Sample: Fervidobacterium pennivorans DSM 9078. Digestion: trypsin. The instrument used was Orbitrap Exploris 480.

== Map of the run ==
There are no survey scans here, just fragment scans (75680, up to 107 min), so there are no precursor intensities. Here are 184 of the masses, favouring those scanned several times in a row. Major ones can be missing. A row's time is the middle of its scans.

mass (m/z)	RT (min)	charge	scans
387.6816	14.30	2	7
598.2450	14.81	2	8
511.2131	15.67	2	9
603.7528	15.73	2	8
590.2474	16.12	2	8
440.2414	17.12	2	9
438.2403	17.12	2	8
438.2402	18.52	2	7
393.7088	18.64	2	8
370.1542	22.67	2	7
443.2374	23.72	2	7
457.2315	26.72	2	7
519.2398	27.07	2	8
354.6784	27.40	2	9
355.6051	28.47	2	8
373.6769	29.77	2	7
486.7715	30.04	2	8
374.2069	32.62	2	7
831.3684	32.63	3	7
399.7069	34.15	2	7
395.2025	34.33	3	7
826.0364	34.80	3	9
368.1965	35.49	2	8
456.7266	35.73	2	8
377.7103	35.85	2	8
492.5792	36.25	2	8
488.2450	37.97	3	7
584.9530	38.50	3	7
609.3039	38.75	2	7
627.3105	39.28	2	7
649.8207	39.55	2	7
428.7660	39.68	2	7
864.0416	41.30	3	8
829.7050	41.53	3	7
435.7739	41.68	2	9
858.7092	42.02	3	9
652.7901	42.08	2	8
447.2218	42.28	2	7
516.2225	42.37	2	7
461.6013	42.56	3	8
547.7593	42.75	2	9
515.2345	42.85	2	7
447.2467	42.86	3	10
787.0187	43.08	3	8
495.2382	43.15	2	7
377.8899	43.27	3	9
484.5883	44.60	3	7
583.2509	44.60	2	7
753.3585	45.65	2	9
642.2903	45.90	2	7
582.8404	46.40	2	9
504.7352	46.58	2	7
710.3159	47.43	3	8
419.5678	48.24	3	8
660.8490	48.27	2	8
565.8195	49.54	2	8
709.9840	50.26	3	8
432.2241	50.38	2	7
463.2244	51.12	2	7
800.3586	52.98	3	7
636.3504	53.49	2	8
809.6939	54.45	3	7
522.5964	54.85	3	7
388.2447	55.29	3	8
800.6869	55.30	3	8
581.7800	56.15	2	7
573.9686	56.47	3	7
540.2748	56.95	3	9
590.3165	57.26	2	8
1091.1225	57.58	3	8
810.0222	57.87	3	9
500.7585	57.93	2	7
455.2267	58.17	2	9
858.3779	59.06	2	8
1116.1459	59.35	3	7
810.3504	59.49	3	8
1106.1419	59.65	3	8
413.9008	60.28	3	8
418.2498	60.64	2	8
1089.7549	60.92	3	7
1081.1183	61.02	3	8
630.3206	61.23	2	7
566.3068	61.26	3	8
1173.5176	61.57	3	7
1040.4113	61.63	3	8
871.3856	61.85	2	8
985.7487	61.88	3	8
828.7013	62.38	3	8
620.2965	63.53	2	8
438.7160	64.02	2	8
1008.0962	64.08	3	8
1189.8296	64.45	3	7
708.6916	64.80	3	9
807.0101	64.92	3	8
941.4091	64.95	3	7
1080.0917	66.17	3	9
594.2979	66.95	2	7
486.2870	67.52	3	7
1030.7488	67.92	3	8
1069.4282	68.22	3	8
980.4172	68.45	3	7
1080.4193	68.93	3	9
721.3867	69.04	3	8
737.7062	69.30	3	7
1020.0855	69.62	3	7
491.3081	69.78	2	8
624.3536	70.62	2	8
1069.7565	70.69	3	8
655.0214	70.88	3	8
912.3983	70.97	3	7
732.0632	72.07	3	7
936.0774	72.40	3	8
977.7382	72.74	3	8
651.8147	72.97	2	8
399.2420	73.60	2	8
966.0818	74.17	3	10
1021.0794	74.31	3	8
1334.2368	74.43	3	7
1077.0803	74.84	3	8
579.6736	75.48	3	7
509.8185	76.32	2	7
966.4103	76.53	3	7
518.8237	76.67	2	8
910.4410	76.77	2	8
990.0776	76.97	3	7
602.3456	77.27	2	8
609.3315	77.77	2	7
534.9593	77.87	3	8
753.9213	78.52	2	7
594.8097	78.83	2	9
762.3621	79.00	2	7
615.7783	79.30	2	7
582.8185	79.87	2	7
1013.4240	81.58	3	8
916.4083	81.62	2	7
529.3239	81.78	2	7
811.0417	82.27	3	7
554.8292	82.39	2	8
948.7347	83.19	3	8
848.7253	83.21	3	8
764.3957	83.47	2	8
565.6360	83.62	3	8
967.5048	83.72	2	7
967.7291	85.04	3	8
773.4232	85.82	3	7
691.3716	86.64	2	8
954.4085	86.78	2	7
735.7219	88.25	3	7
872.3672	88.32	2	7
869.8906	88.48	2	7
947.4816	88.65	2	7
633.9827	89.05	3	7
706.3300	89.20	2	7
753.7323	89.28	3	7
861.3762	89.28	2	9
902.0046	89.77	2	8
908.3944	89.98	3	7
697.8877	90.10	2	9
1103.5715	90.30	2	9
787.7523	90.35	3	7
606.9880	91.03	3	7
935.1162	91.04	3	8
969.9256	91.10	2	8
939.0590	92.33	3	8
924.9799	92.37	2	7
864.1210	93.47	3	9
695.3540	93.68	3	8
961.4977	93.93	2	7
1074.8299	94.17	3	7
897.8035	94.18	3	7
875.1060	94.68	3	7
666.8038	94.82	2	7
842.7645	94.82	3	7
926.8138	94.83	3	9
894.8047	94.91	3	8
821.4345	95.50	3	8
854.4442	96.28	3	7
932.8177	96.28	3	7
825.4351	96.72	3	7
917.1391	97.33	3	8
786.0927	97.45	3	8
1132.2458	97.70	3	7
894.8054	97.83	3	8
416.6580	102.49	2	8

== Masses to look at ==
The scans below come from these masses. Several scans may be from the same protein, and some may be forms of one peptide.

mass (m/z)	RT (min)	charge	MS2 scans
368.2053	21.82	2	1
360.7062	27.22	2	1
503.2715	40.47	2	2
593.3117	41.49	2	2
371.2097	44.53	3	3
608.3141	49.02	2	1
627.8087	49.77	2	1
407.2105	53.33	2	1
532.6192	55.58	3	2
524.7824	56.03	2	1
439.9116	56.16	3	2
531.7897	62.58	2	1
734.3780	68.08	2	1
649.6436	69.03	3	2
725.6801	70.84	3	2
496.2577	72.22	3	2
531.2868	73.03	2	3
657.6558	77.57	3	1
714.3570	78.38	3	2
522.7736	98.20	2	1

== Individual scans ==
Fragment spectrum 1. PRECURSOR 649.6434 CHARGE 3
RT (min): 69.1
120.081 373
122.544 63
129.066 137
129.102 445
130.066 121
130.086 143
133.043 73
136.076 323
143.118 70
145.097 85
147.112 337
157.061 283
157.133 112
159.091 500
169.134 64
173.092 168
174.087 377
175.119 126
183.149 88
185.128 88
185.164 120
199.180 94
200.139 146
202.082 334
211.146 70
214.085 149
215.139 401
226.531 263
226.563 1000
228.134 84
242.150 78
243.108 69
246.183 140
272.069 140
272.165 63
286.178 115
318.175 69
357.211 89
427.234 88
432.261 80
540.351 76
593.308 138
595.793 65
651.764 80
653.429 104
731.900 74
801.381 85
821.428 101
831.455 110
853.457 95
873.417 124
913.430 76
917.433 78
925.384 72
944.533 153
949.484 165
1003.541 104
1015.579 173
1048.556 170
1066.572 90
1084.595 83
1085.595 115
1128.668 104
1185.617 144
Fragment annotation: 147.112 is y(1), 246.183 is y(2), 432.261 is y(3), 821.428 is y(6), 949.484 is y(7), 1048.556 is y(8), 1185.617 is y(9), 593.308 is y(9)++, 801.381 is y(12)++, 873.417 is y(14)++, 202.082 is b(2), 129.102 is y(1)-H2O, 130.086 is y(1)-NH3, 174.087 is a(2), 120.081 is imm F, 159.091 is imm W
Best match: NSGSETWHVQFNQWVK (99%)

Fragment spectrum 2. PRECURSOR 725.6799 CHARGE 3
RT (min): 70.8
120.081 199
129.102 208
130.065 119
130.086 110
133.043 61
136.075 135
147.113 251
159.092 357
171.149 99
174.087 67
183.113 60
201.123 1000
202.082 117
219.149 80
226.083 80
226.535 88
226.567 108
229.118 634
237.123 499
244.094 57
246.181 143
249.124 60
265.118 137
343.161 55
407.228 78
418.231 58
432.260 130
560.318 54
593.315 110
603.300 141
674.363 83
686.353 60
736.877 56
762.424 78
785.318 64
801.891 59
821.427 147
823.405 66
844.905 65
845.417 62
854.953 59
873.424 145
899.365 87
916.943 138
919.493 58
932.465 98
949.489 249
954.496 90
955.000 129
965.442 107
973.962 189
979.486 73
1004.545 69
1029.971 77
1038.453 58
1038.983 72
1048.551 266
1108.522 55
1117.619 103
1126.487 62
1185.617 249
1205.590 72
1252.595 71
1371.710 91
Relative to scan 1, the neutral mass is about 228.11 Da heavier. The peaks in common include that scan's y(2), y(3), y(6), y(7), y(8), y(9), y(9)++ and y(14)++.
Fragment annotation: 147.113 is y(1), 246.181 is y(2), 432.260 is y(3), 560.318 is y(4), 674.363 is y(5), 821.427 is y(6), 949.489 is y(7), 1048.551 is y(8), 1185.617 is y(9), 593.315 is y(9)++, 686.353 is y(10)++, 736.877 is y(11)++, 844.905 is y(13)++, 873.424 is y(14)++, 916.943 is y(15)++, 973.962 is y(16)++, 229.118 is b(2), 343.161 is b(3), 129.102 is y(1)-H2O, 130.086 is y(1)-NH3, 932.465 is y(7)-NH3, 1029.971 is y(17)-NH3++, 201.123 is a(2), 174.087 is NS-CO internal, 202.082 is NS internal, 226.083 is EN-H2O internal, 244.094 is EN internal, 120.081 is imm F, 159.092 is imm W
Best match: VENSGSETWHVQFNQWVK (99%)
Looks chimeric with: FVPEGVEGMVPYK (2+), giving 407.228 is y(3), 823.405 is y(7), 979.486 is y(9), 1205.590 is y(11)

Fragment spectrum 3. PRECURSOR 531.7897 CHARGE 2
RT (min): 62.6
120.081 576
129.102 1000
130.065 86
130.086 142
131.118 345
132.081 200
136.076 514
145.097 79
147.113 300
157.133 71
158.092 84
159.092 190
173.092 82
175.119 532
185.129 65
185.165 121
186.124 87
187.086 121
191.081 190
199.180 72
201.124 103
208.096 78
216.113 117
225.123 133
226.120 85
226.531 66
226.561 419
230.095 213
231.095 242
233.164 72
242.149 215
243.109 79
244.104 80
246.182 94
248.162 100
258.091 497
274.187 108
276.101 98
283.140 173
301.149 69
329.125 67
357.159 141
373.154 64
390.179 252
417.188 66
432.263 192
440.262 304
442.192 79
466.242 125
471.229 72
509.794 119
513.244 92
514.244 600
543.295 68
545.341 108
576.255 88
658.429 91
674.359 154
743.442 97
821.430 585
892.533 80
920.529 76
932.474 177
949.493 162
Fragment annotation: 147.113 is y(1), 246.182 is y(2), 432.263 is y(3), 674.359 is y(5), 821.430 is y(6), 949.493 is y(7), 242.149 is b(2), 129.102 is y(1)-H2O, 130.086 is y(1)-NH3, 543.295 is y(4)-NH3, 932.474 is y(7)-NH3, 225.123 is b(2)-NH3, 390.179 is QFN internal, 576.255 is FNQW internal, 120.081 is imm F, 159.092 is imm W
Best match: IQFNQWVK (99%)

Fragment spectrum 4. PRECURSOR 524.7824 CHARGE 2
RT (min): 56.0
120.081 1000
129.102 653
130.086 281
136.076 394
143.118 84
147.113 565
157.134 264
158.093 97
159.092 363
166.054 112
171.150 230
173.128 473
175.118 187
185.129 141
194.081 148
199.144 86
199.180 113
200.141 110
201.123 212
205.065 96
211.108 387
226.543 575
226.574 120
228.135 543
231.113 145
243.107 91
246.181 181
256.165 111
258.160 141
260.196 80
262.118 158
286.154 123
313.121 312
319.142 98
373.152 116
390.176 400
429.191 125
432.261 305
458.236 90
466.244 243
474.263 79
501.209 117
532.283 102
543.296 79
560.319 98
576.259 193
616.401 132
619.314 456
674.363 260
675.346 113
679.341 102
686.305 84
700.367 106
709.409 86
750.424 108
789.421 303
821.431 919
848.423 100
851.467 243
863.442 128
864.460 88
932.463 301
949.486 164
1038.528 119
Against scan 1, the neutral mass is about 898.36 Da lighter. The peaks in common include scan 1's y(1), y(2), y(3), y(6) and y(7).
Fragment annotation: 147.113 is y(1), 246.181 is y(2), 432.261 is y(3), 560.319 is y(4), 674.363 is y(5), 821.431 is y(6), 949.486 is y(7), 228.135 is b(2), 129.102 is y(1)-H2O, 130.086 is y(1)-NH3, 543.296 is y(4)-NH3, 932.463 is y(7)-NH3, 211.108 is b(2)-NH3, 200.141 is a(2), 390.176 is QFN internal, 429.191 is NQW internal, 576.259 is FNQW internal, 120.081 is imm F, 159.092 is imm W
Best match: VQFNQWVK (99%)

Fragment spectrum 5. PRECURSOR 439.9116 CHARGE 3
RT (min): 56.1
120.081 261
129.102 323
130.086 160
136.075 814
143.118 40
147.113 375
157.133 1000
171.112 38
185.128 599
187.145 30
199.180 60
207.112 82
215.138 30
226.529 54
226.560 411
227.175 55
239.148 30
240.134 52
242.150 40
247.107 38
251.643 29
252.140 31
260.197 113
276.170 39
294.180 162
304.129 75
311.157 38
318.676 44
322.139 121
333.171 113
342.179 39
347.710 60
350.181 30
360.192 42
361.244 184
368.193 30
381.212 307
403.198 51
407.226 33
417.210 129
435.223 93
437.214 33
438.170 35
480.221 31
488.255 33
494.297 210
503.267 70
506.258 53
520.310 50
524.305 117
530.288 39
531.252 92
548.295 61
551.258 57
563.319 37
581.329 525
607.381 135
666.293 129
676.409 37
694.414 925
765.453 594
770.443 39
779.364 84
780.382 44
Fragment annotation: 147.113 is y(1), 294.180 is y(2), 381.212 is y(3), 494.297 is y(4), 607.381 is y(5), 770.443 is y(6), 129.102 is y(1)-H2O, 130.086 is y(1)-NH3, 276.170 is y(2)-H2O, 239.148 is b(2)-H2O, 240.134 is b(2)-NH3, 120.081 is b(2)-H2O++, 368.193 is b(3)-NH3, 531.252 is b(4)-NH3, 136.075 is imm Y
Best match: QKQYYLISFK (99%)

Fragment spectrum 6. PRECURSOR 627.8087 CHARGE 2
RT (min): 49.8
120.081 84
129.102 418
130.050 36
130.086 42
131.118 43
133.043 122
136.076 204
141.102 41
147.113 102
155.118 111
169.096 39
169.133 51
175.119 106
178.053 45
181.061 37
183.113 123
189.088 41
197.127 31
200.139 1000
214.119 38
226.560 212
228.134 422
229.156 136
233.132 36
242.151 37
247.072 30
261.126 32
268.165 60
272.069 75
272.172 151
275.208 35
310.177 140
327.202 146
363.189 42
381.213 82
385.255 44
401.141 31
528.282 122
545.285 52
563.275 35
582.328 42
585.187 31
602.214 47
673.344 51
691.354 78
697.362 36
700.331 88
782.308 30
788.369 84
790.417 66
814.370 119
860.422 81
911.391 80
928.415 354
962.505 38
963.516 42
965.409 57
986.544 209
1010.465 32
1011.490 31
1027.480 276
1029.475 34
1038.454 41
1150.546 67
Fragment annotation: 147.113 is y(1), 310.177 is y(2), 381.213 is y(3), 528.282 is y(4), 700.331 is y(6), 814.370 is y(7), 928.415 is y(8), 1027.480 is y(9), 228.134 is b(2), 327.202 is b(3), 129.102 is y(1)-H2O, 130.086 is y(1)-NH3, 911.391 is y(8)-NH3, 1010.465 is y(9)-NH3, 200.139 is a(2), 214.119 is VN internal, 401.141 is NNGD internal, 120.081 is imm F, 136.076 is imm Y
Best match: NLVNNGDFAYK (99%)

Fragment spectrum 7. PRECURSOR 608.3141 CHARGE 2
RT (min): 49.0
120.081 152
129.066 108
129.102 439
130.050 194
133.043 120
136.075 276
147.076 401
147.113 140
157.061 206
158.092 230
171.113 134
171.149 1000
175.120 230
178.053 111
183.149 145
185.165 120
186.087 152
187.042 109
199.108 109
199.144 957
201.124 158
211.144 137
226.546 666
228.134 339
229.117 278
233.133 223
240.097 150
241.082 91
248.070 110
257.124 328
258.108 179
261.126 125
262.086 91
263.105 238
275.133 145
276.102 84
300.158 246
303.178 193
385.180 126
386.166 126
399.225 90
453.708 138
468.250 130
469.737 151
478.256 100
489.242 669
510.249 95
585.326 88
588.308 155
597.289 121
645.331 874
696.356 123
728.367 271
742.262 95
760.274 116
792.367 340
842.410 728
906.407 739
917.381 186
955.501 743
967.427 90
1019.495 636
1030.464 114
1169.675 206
Fragment annotation: 147.076 is y(1), 275.133 is y(2), 229.117 is b(2), 300.158 is b(3), 399.225 is b(4), 129.066 is y(1)-H2O, 130.050 is y(1)-NH3, 257.124 is y(2)-H2O, 258.108 is y(2)-NH3, 385.180 is y(3)-H2O, 386.166 is y(3)-NH3, 510.249 is b(5)-H2O, 597.289 is b(6)-H2O, 696.356 is b(7)-H2O, 201.124 is a(2)
Best match: VEAVESVVQQQ (90%)

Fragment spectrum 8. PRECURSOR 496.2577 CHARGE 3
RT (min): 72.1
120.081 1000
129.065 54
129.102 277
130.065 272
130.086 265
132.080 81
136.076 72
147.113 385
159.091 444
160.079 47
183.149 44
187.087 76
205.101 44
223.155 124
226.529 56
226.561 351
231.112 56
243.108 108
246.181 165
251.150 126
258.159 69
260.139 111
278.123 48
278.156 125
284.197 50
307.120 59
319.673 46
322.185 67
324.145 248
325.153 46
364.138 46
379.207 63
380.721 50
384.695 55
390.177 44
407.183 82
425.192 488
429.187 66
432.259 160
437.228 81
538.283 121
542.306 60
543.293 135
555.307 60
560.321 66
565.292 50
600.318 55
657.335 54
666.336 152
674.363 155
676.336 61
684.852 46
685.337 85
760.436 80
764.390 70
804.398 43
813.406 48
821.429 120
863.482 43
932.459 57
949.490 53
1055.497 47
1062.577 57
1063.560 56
Compared with scan 3, the neutral mass is about 424.19 Da heavier. Shared peaks include that scan's y(1), y(2), y(3), y(5), y(6) and y(7). Moved by the same mass: scan 3's b(2) to 666.336 (b(5) here).
Fragment annotation: 147.113 is y(1), 246.181 is y(2), 432.259 is y(3), 560.321 is y(4), 674.363 is y(5), 821.429 is y(6), 949.490 is y(7), 1062.577 is y(8), 600.318 is y(9)++, 425.192 is b(3), 538.283 is b(4), 666.336 is b(5), 813.406 is b(6), 1055.497 is b(8), 129.102 is y(1)-H2O, 130.086 is y(1)-NH3, 542.306 is y(4)-H2O, 543.293 is y(4)-NH3, 657.335 is y(5)-NH3, 804.398 is y(6)-NH3, 932.459 is y(7)-NH3, 684.852 is y(10)-NH3++, 407.183 is b(3)-H2O, 325.153 is b(5)-NH3++, 260.139 is a(2), 223.155 is HI-CO internal, 243.108 is NQ internal, 251.150 is HI internal, 324.145 is WH internal, 379.207 is HIQ internal, 390.177 is QFN internal, 429.187 is NQW internal, 437.228 is WHI internal, 565.292 is WHIQ internal, 120.081 is imm F, 159.091 is imm W
Best match: TWHIQFNQWVK (99%)

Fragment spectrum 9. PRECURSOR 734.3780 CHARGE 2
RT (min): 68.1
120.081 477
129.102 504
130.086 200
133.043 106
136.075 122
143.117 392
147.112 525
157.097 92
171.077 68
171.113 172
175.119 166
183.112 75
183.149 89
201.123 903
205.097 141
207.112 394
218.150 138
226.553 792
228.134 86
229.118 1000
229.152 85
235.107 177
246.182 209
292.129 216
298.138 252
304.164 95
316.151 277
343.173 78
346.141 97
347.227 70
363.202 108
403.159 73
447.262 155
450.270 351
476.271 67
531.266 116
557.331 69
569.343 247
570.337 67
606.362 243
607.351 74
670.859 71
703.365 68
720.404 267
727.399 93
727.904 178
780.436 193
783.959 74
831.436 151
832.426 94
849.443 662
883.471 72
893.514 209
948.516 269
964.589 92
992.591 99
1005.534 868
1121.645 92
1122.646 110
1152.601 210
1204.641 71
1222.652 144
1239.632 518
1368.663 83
Fragment annotation: 147.112 is y(1), 246.182 is y(2), 450.270 is y(4), 606.362 is y(6), 720.404 is y(7), 849.443 is y(8), 948.516 is y(9), 1005.534 is y(10), 1152.601 is y(11), 1239.632 is y(12), 1368.663 is y(13), 229.118 is b(2), 316.151 is b(3), 129.102 is y(1)-H2O, 130.086 is y(1)-NH3, 229.152 is y(2)-NH3, 831.436 is y(8)-H2O, 832.426 is y(8)-NH3, 298.138 is b(3)-H2O, 201.123 is a(2), 157.097 is GV internal, 205.097 is FG internal, 207.112 is SF-CO internal, 235.107 is SF internal, 292.129 is SFG internal, 304.164 is FGV internal, 120.081 is imm F
Best match: VESFGVENGVGFVK (99%)

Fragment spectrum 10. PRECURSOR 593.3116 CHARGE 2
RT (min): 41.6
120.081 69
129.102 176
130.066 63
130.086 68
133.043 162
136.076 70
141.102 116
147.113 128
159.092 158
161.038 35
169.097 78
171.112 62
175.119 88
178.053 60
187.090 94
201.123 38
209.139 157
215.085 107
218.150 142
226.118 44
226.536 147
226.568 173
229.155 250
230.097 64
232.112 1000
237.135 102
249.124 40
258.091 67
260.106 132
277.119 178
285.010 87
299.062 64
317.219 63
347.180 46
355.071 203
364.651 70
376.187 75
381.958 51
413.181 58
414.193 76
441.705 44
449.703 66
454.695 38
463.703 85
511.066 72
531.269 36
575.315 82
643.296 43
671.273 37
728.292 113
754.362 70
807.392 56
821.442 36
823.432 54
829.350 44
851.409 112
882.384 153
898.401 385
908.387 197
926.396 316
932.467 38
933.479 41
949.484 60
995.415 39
Fragment annotation: 147.113 is y(1), 949.484 is y(7), 237.135 is b(2), 754.362 is b(6), 129.102 is y(1)-H2O, 130.086 is y(1)-NH3, 229.155 is y(2)-NH3, 932.467 is y(7)-NH3, 347.180 is b(3)-H2O, 209.139 is a(2), 120.081 is imm F, 159.092 is imm W
Best match: HVQFNQWVK (70%); alternatively other (30%)

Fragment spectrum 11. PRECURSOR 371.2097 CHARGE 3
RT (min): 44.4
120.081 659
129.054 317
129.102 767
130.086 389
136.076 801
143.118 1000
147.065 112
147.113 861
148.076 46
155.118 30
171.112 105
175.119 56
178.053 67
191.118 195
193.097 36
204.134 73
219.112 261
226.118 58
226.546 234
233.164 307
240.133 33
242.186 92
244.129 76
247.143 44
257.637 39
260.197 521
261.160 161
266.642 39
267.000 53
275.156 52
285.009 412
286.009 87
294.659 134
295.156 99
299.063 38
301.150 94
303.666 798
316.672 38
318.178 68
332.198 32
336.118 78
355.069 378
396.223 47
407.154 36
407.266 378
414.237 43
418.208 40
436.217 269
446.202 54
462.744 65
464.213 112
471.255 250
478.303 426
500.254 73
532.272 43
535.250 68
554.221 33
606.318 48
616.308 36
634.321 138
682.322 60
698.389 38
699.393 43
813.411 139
Fragment annotation: 147.113 is y(1), 260.197 is y(2), 407.266 is y(3), 204.134 is y(3)++, 478.303 is y(4), 698.389 is y(6), 813.411 is y(7), 171.112 is b(2), 414.237 is b(4), 471.255 is b(5), 634.321 is b(6), 129.102 is y(1)-H2O, 130.086 is y(1)-NH3, 242.186 is y(2)-H2O, 462.744 is y(8)-NH3++, 396.223 is b(4)-H2O, 616.308 is b(6)-H2O, 418.208 is b(8)-NH3++, 143.118 is a(2), 191.118 is AF-CO internal, 219.112 is AF internal, 233.164 is FI-CO internal, 244.129 is KD internal, 261.160 is FI internal, 301.150 is KDG internal, 332.198 is AFI internal, 336.118 is DGY internal, 407.154 is DGYA internal, 464.213 is KDGY internal, 120.081 is imm F, 136.076 is imm Y
Best match: GIKDGYAFIK (99%)

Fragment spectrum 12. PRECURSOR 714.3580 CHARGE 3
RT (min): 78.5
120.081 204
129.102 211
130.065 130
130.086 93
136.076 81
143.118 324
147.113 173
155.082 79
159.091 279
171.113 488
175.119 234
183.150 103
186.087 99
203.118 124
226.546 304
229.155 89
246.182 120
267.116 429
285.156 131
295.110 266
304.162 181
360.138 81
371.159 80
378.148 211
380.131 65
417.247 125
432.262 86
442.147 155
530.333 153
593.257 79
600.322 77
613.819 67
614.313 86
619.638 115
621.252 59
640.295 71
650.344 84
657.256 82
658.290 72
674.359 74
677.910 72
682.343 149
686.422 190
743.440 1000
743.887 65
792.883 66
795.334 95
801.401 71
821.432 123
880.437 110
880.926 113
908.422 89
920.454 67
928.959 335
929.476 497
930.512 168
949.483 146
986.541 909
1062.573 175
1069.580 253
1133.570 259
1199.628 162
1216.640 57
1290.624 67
Compared with scan 8, the neutral mass is about 654.30 Da heavier. Recurring here: scan 8's y(1), y(2), y(3), y(5), y(6), y(7), y(8) and y(9)++.
Fragment annotation: 147.113 is y(1), 246.182 is y(2), 432.262 is y(3), 674.359 is y(5), 821.432 is y(6), 949.483 is y(7), 1062.573 is y(8), 1199.628 is y(9), 600.322 is y(9)++, 743.887 is y(11)++, 801.401 is y(12)++, 880.437 is y(14)++, 928.959 is y(15)++, 619.638 is y(15)+++, 171.113 is b(2), 285.156 is b(3), 129.102 is y(1)-H2O, 130.086 is y(1)-NH3, 229.155 is y(2)-NH3, 792.883 is y(12)-NH3++, 920.454 is y(15)-NH3++, 143.118 is a(2), 371.159 is PGTD internal, 120.081 is imm F, 159.091 is imm W
Best match: VANPGTDTWHIQFNQWVK (99%)

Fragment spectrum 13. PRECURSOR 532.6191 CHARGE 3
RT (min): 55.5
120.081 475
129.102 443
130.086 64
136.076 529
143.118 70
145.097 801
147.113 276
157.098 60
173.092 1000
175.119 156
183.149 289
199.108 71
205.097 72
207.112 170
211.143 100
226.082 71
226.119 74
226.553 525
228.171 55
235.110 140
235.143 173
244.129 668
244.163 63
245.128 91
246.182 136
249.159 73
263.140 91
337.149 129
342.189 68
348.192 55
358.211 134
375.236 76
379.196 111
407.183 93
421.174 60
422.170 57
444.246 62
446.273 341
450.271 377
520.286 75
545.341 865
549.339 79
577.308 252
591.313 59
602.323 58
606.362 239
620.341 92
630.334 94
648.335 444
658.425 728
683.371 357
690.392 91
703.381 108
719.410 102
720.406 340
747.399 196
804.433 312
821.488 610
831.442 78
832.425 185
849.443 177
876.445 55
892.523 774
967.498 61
Against scan 9, this peptide measures about 128.09 Da heavier. The peaks in common include scan 9's y(1), y(2), y(4), y(6), y(7) and y(8). Moved by the same mass: scan 9's b(3) to 444.246 (b(4) here).
Fragment annotation: 147.113 is y(1), 246.182 is y(2), 450.271 is y(4), 549.339 is y(5), 606.362 is y(6), 720.406 is y(7), 849.443 is y(8), 228.171 is b(2), 444.246 is b(4), 591.313 is b(5), 648.335 is b(6), 747.399 is b(7), 876.445 is b(8), 129.102 is y(1)-H2O, 130.086 is y(1)-NH3, 375.236 is y(3)-H2O, 703.381 is y(7)-NH3, 831.442 is y(8)-H2O, 832.425 is y(8)-NH3, 211.143 is b(2)-NH3, 620.341 is a(6), 719.410 is a(7), 421.174 is ESFG internal, 120.081 is imm F
Best match: KVESFGVENGVGFVK (99%)

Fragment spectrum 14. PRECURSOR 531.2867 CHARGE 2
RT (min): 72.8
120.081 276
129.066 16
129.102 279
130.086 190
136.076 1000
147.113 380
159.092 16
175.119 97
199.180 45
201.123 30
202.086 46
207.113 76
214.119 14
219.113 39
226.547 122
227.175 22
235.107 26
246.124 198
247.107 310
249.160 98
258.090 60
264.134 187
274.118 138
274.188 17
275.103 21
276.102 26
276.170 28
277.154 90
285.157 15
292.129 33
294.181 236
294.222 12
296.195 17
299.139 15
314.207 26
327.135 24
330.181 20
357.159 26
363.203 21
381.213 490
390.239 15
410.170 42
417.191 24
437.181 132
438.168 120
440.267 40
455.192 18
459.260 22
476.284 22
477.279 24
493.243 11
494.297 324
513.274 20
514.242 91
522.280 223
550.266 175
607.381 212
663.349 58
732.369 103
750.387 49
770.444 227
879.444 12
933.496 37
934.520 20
Relative to scan 5, the neutral mass is about 256.15 Da lighter. The peaks in common include scan 5's y(1), y(2), y(3), y(4), y(5) and y(6).
Fragment annotation: 147.113 is y(1), 294.181 is y(2), 381.213 is y(3), 494.297 is y(4), 607.381 is y(5), 770.444 is y(6), 292.129 is b(2), 455.192 is b(3), 129.102 is y(1)-H2O, 130.086 is y(1)-NH3, 276.170 is y(2)-H2O, 277.154 is y(2)-NH3, 363.203 is y(3)-H2O, 476.284 is y(4)-H2O, 274.118 is b(2)-H2O, 275.103 is b(2)-NH3, 437.181 is b(3)-H2O, 438.168 is b(3)-NH3, 550.266 is b(4)-H2O, 663.349 is b(5)-H2O, 750.387 is b(6)-H2O, 264.134 is a(2), 522.280 is p-H2O++, 199.180 is LI-CO internal, 201.123 is IS internal, 207.113 is SF-CO internal, 227.175 is LI internal, 235.107 is SF internal, 296.195 is LIS-H2O internal, 299.139 is YY-CO internal, 314.207 is LIS internal, 327.135 is YY internal, 390.239 is YLI internal, 120.081 is imm F, 136.076 is imm Y
Best match: QYYLISFK (99%)

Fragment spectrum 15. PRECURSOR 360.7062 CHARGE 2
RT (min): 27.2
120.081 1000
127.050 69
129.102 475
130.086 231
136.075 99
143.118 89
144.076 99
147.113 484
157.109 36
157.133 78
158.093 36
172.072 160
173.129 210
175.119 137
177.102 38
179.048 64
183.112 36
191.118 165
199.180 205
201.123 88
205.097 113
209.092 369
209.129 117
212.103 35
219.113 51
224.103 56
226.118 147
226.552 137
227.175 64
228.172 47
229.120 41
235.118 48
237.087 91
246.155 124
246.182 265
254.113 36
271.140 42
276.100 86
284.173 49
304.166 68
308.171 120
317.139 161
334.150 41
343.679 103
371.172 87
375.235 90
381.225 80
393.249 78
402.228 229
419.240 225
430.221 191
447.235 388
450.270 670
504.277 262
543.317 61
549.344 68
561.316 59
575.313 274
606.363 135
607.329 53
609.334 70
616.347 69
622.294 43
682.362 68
Relative to scan 9, this peptide measures about 747.34 Da lighter. Shared peaks include that scan's y(1), y(2), y(4) and y(6).
Fragment annotation: 147.113 is y(1), 246.182 is y(2), 393.249 is y(3), 450.270 is y(4), 549.344 is y(5), 606.363 is y(6), 172.072 is b(2), 271.140 is b(3), 129.102 is y(1)-H2O, 130.086 is y(1)-NH3, 228.172 is y(2)-H2O, 254.113 is b(3)-NH3, 144.076 is a(2), 304.166 is VGF internal, 120.081 is imm F
Best match: NGVGFVK (99%)

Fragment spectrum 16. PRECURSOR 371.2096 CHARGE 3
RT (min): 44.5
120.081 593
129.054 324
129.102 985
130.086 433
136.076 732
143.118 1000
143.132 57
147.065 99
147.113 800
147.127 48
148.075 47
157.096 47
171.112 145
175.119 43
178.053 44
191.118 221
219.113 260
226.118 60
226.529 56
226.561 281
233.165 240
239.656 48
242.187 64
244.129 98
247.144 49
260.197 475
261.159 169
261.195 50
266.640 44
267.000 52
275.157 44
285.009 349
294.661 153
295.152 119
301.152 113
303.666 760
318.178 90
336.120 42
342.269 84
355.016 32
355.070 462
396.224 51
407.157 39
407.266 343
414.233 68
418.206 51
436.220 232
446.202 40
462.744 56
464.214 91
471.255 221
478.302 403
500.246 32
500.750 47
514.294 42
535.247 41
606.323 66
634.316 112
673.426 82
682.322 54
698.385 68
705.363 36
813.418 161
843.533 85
Same precursor as scan 11 and at about the same time. The peaks in common include that scan's b(5), b(6), y(1), y(2), y(3), y(4), y(6) and y(7).
Fragment annotation: 147.113 is y(1), 260.197 is y(2), 407.266 is y(3), 478.302 is y(4), 239.656 is y(4)++, 698.385 is y(6), 813.418 is y(7), 171.112 is b(2), 414.233 is b(4), 471.255 is b(5), 634.316 is b(6), 705.363 is b(7), 129.102 is y(1)-H2O, 130.086 is y(1)-NH3, 242.187 is y(2)-H2O, 462.744 is y(8)-NH3++, 396.224 is b(4)-H2O, 418.206 is b(8)-NH3++, 143.118 is a(2), 606.323 is a(6), 191.118 is AF-CO internal, 219.113 is AF internal, 233.165 is FI-CO internal, 244.129 is KD internal, 261.159 is FI internal, 301.152 is KDG internal, 336.120 is DGY internal, 407.157 is DGYA internal, 464.214 is KDGY internal, 120.081 is imm F, 136.076 is imm Y
Best match: GIKDGYAFIK (99%)

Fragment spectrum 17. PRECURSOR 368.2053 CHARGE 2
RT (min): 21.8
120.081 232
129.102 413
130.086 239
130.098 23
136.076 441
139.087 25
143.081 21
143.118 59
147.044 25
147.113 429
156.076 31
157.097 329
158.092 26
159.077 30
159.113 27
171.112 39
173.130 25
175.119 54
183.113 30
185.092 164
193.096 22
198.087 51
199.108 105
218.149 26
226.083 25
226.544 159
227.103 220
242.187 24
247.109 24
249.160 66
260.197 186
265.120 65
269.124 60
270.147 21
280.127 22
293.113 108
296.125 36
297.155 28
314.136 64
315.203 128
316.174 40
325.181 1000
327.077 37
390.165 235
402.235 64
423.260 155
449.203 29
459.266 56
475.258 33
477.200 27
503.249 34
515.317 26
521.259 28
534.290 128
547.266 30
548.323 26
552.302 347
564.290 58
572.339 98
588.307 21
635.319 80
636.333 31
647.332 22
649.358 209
Fragment annotation: 147.113 is y(1), 218.149 is y(2), 315.203 is y(3), 402.235 is y(4), 515.317 is y(5), 572.339 is y(6), 129.102 is y(1)-H2O, 130.086 is y(1)-NH3, 249.160 is y(5)-H2O++, 193.096 is a(2), 136.076 is imm Y
Best match: YGISPAK (99%)

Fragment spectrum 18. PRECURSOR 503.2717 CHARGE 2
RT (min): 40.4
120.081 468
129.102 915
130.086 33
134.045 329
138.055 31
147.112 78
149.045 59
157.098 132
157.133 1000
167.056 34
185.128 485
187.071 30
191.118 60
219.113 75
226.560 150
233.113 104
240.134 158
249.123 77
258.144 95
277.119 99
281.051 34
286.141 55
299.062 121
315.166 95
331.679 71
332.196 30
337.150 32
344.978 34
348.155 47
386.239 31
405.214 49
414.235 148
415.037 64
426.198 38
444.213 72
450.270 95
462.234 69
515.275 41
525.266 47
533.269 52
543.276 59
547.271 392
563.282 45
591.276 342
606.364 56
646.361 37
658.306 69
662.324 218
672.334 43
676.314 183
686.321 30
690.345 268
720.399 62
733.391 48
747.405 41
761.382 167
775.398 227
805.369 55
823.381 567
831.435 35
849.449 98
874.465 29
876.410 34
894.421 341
Relative to scan 15, the neutral mass is about 285.13 Da heavier. Shared peaks include that scan's y(1), y(4) and y(6).
Fragment annotation: 147.112 is y(1), 450.270 is y(4), 606.364 is y(6), 720.399 is y(7), 849.449 is y(8), 157.098 is b(2), 286.141 is b(3), 130.086 is y(1)-NH3, 831.435 is y(8)-H2O, 129.102 is a(2), 258.144 is a(3), 120.081 is imm F
Best match: GVENGVGFVK (80%); alternatively other (20%)

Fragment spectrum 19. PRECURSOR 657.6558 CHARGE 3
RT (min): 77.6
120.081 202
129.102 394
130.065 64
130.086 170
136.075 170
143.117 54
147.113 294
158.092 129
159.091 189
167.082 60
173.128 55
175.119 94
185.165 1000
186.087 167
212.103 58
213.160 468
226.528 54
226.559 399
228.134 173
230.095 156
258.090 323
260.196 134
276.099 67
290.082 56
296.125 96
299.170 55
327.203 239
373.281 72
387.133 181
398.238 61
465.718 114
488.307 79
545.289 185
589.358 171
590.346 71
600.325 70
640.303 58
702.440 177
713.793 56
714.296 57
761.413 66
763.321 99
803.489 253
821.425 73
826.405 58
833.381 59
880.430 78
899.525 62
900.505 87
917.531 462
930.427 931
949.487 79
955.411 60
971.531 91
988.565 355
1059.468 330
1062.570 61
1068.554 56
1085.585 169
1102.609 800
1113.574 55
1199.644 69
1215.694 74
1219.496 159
Compared with scan 12, the neutral mass is about 170.11 Da lighter. The peaks in common include scan 12's y(1), y(6), y(7), y(8), y(9), y(9)++ and y(14)++.
Fragment annotation: 147.113 is y(1), 821.425 is y(6), 949.487 is y(7), 1062.570 is y(8), 1199.644 is y(9), 600.325 is y(9)++, 880.430 is y(14)++, 212.103 is b(2), 129.102 is y(1)-H2O, 130.086 is y(1)-NH3, 640.303 is b(11)-H2O++, 120.081 is imm F, 159.091 is imm W
Best match: NPGTDTWHIQFNQWVK (90%)

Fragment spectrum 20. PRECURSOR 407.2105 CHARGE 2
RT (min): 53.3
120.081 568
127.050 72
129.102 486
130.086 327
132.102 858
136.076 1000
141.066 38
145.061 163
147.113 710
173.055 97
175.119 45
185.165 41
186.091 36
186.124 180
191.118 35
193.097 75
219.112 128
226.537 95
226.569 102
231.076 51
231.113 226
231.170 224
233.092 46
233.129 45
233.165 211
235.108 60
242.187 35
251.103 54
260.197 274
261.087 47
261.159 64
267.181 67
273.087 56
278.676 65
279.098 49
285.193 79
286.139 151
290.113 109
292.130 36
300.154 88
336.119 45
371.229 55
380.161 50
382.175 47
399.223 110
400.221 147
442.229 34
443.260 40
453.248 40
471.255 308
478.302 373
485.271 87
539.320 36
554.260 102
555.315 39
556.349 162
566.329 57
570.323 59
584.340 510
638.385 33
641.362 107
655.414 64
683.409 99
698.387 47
Against scan 16, this peptide measures about 298.20 Da lighter. The peaks in common include that scan's y(1), y(2), y(4) and y(6). Moved by the same mass: that scan's b(5) to 173.055 (b(2) here), b(6) to 336.119 (b(3) here).
Fragment annotation: 147.113 is y(1), 260.197 is y(2), 478.302 is y(4), 641.362 is y(5), 698.387 is y(6), 173.055 is b(2), 336.119 is b(3), 129.102 is y(1)-H2O, 130.086 is y(1)-NH3, 242.187 is y(2)-H2O, 145.061 is a(2), 292.130 is GYA internal, 382.175 is YAF internal, 120.081 is imm F, 136.076 is imm Y
Best match: DGYAFIK (95%)

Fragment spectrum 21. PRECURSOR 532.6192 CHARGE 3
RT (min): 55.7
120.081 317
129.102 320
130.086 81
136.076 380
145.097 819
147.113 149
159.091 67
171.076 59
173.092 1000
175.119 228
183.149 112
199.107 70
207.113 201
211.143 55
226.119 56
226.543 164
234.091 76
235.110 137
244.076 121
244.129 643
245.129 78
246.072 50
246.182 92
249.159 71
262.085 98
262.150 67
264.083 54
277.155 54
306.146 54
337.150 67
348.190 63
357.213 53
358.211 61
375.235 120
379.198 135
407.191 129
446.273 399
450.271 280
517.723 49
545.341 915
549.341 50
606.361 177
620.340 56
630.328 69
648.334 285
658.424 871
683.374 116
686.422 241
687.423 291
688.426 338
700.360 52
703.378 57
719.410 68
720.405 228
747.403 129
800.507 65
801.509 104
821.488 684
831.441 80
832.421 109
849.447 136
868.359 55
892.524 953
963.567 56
The same precursor as scan 13 and at about the same time. Shared peaks include that scan's b(7), y(1), y(2), y(4), y(5), y(6), y(7) and y(8).
Fragment annotation: 147.113 is y(1), 246.182 is y(2), 450.271 is y(4), 549.341 is y(5), 606.361 is y(6), 720.405 is y(7), 849.447 is y(8), 357.213 is b(3), 648.334 is b(6), 747.403 is b(7), 129.102 is y(1)-H2O, 130.086 is y(1)-NH3, 703.378 is y(7)-NH3, 831.441 is y(8)-H2O, 832.421 is y(8)-NH3, 211.143 is b(2)-NH3, 630.328 is b(6)-H2O, 620.340 is a(6), 719.410 is a(7), 120.081 is imm F
Best match: KVESFGVENGVGFVK (99%)

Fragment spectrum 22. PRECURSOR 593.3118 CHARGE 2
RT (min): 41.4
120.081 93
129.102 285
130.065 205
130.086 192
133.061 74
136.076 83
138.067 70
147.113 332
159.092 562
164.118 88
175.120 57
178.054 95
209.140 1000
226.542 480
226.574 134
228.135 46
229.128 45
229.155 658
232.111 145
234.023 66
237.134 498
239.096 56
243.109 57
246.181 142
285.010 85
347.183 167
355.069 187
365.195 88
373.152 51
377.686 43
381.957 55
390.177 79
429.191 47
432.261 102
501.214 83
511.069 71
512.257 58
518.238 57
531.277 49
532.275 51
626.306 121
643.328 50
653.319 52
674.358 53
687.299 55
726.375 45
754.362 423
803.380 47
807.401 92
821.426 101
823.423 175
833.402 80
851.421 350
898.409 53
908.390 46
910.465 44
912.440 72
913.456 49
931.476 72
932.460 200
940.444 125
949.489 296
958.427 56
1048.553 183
Compared with scan 4, this peptide measures about 137.06 Da heavier. The peaks in common include that scan's y(1), y(2), y(3), y(5), y(6) and y(7). Shifted by that mass: that scan's b(2) to 365.195 (b(3) here).
Fragment annotation: 147.113 is y(1), 246.181 is y(2), 432.261 is y(3), 674.358 is y(5), 821.426 is y(6), 949.489 is y(7), 1048.553 is y(8), 237.134 is b(2), 365.195 is b(3), 512.257 is b(4), 626.306 is b(5), 754.362 is b(6), 377.686 is b(6)++, 940.444 is b(7), 129.102 is y(1)-H2O, 130.086 is y(1)-NH3, 229.155 is y(2)-NH3, 932.460 is y(7)-NH3, 347.183 is b(3)-H2O, 209.140 is a(2), 228.135 is VQ internal, 243.109 is NQ internal, 390.177 is QFN internal, 429.191 is NQW internal, 518.238 is QFNQ internal, 120.081 is imm F, 159.092 is imm W
Best match: HVQFNQWVK (99%)

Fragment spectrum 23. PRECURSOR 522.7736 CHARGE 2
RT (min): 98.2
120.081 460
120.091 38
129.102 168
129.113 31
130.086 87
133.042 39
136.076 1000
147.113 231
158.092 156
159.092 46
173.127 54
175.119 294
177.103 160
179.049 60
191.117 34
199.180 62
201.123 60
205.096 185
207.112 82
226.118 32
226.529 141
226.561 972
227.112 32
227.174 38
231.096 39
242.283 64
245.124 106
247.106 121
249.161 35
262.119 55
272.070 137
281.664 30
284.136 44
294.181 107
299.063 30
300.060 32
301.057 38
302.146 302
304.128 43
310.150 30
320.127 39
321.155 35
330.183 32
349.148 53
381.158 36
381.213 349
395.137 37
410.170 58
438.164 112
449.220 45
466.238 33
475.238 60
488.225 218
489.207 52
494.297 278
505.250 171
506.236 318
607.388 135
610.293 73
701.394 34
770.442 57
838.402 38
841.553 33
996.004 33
Relative to scan 14, this peptide measures about 17.03 Da lighter. The peaks in common include that scan's y(1), y(2), y(3), y(4), y(5) and y(6). Moved by the same mass: scan 14's b(3) to 438.164.
Fragment annotation: 147.113 is y(1), 294.181 is y(2), 381.213 is y(3), 494.297 is y(4), 607.388 is y(5), 770.442 is y(6), 438.164 is b(3), 129.102 is y(1)-H2O, 130.086 is y(1)-NH3, 247.106 is a(2), 410.170 is a(3), 120.081 is imm F, 136.076 is imm Y
Best match: [Gln->pyro-Glu]-QYYLISFK (99%)

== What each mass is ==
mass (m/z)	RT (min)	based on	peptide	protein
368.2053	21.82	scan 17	YGISPAK	Beta-glucanase/beta-glucan synthetase (H9UAP7)
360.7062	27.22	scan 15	NGVGFVK	Beta-glucanase/beta-glucan synthetase (H9UAP7)
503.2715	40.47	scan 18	GVENGVGFVK (uncertain)	Beta-glucanase/beta-glucan synthetase (H9UAP7), if the peptide is right
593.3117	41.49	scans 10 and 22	HVQFNQWVK	Beta-glucanase/beta-glucan synthetase (H9UAP7)
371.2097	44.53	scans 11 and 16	GIKDGYAFIK	Beta-glucanase/beta-glucan synthetase (H9UAP7)
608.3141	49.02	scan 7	VEAVESVVQQQ	Beta-glucanase/beta-glucan synthetase (H9UAP7)
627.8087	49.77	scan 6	NLVNNGDFAYK	Beta-glucanase/beta-glucan synthetase (H9UAP7)
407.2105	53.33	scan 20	DGYAFIK	Beta-glucanase/beta-glucan synthetase (H9UAP7)
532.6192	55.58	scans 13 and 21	KVESFGVENGVGFVK	Beta-glucanase/beta-glucan synthetase (H9UAP7)
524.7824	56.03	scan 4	VQFNQWVK	Beta-glucanase/beta-glucan synthetase (H9UAP7)
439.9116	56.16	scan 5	QKQYYLISFK	Beta-glucanase/beta-glucan synthetase (H9UAP7)
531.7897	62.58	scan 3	IQFNQWVK	Beta-glucanase/beta-glucan synthetase (H9UAP7)
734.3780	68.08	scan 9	VESFGVENGVGFVK	Beta-glucanase/beta-glucan synthetase (H9UAP7)
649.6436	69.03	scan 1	NSGSETWHVQFNQWVK	Beta-glucanase/beta-glucan synthetase (H9UAP7)
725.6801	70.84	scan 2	VENSGSETWHVQFNQWVK	Beta-glucanase/beta-glucan synthetase (H9UAP7)
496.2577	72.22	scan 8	TWHIQFNQWVK	Beta-glucanase/beta-glucan synthetase (H9UAP7)
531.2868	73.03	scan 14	QYYLISFK	Beta-glucanase/beta-glucan synthetase (H9UAP7)
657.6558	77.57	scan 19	NPGTDTWHIQFNQWVK	Beta-glucanase/beta-glucan synthetase (H9UAP7)
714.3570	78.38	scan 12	VANPGTDTWHIQFNQWVK	Beta-glucanase/beta-glucan synthetase (H9UAP7)
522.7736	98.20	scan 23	[Gln->pyro-Glu]-QYYLISFK	Beta-glucanase/beta-glucan synthetase (H9UAP7)

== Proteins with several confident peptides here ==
- Scans 1, 2, 3, 4, 5, 6, 7, 8, 9, 11, 12, 13, 14, 15, 16, 17, 19, 20, 21, 22 and 23: 18 peptides of Beta-glucanase/beta-glucan synthetase (Ferpe_0450, H9UAP7). These scans cover residues 29-39, 89-116, 119-128, 231-241 and 261-299 of its 387 residues. Scans 10 and 18 may belong here too.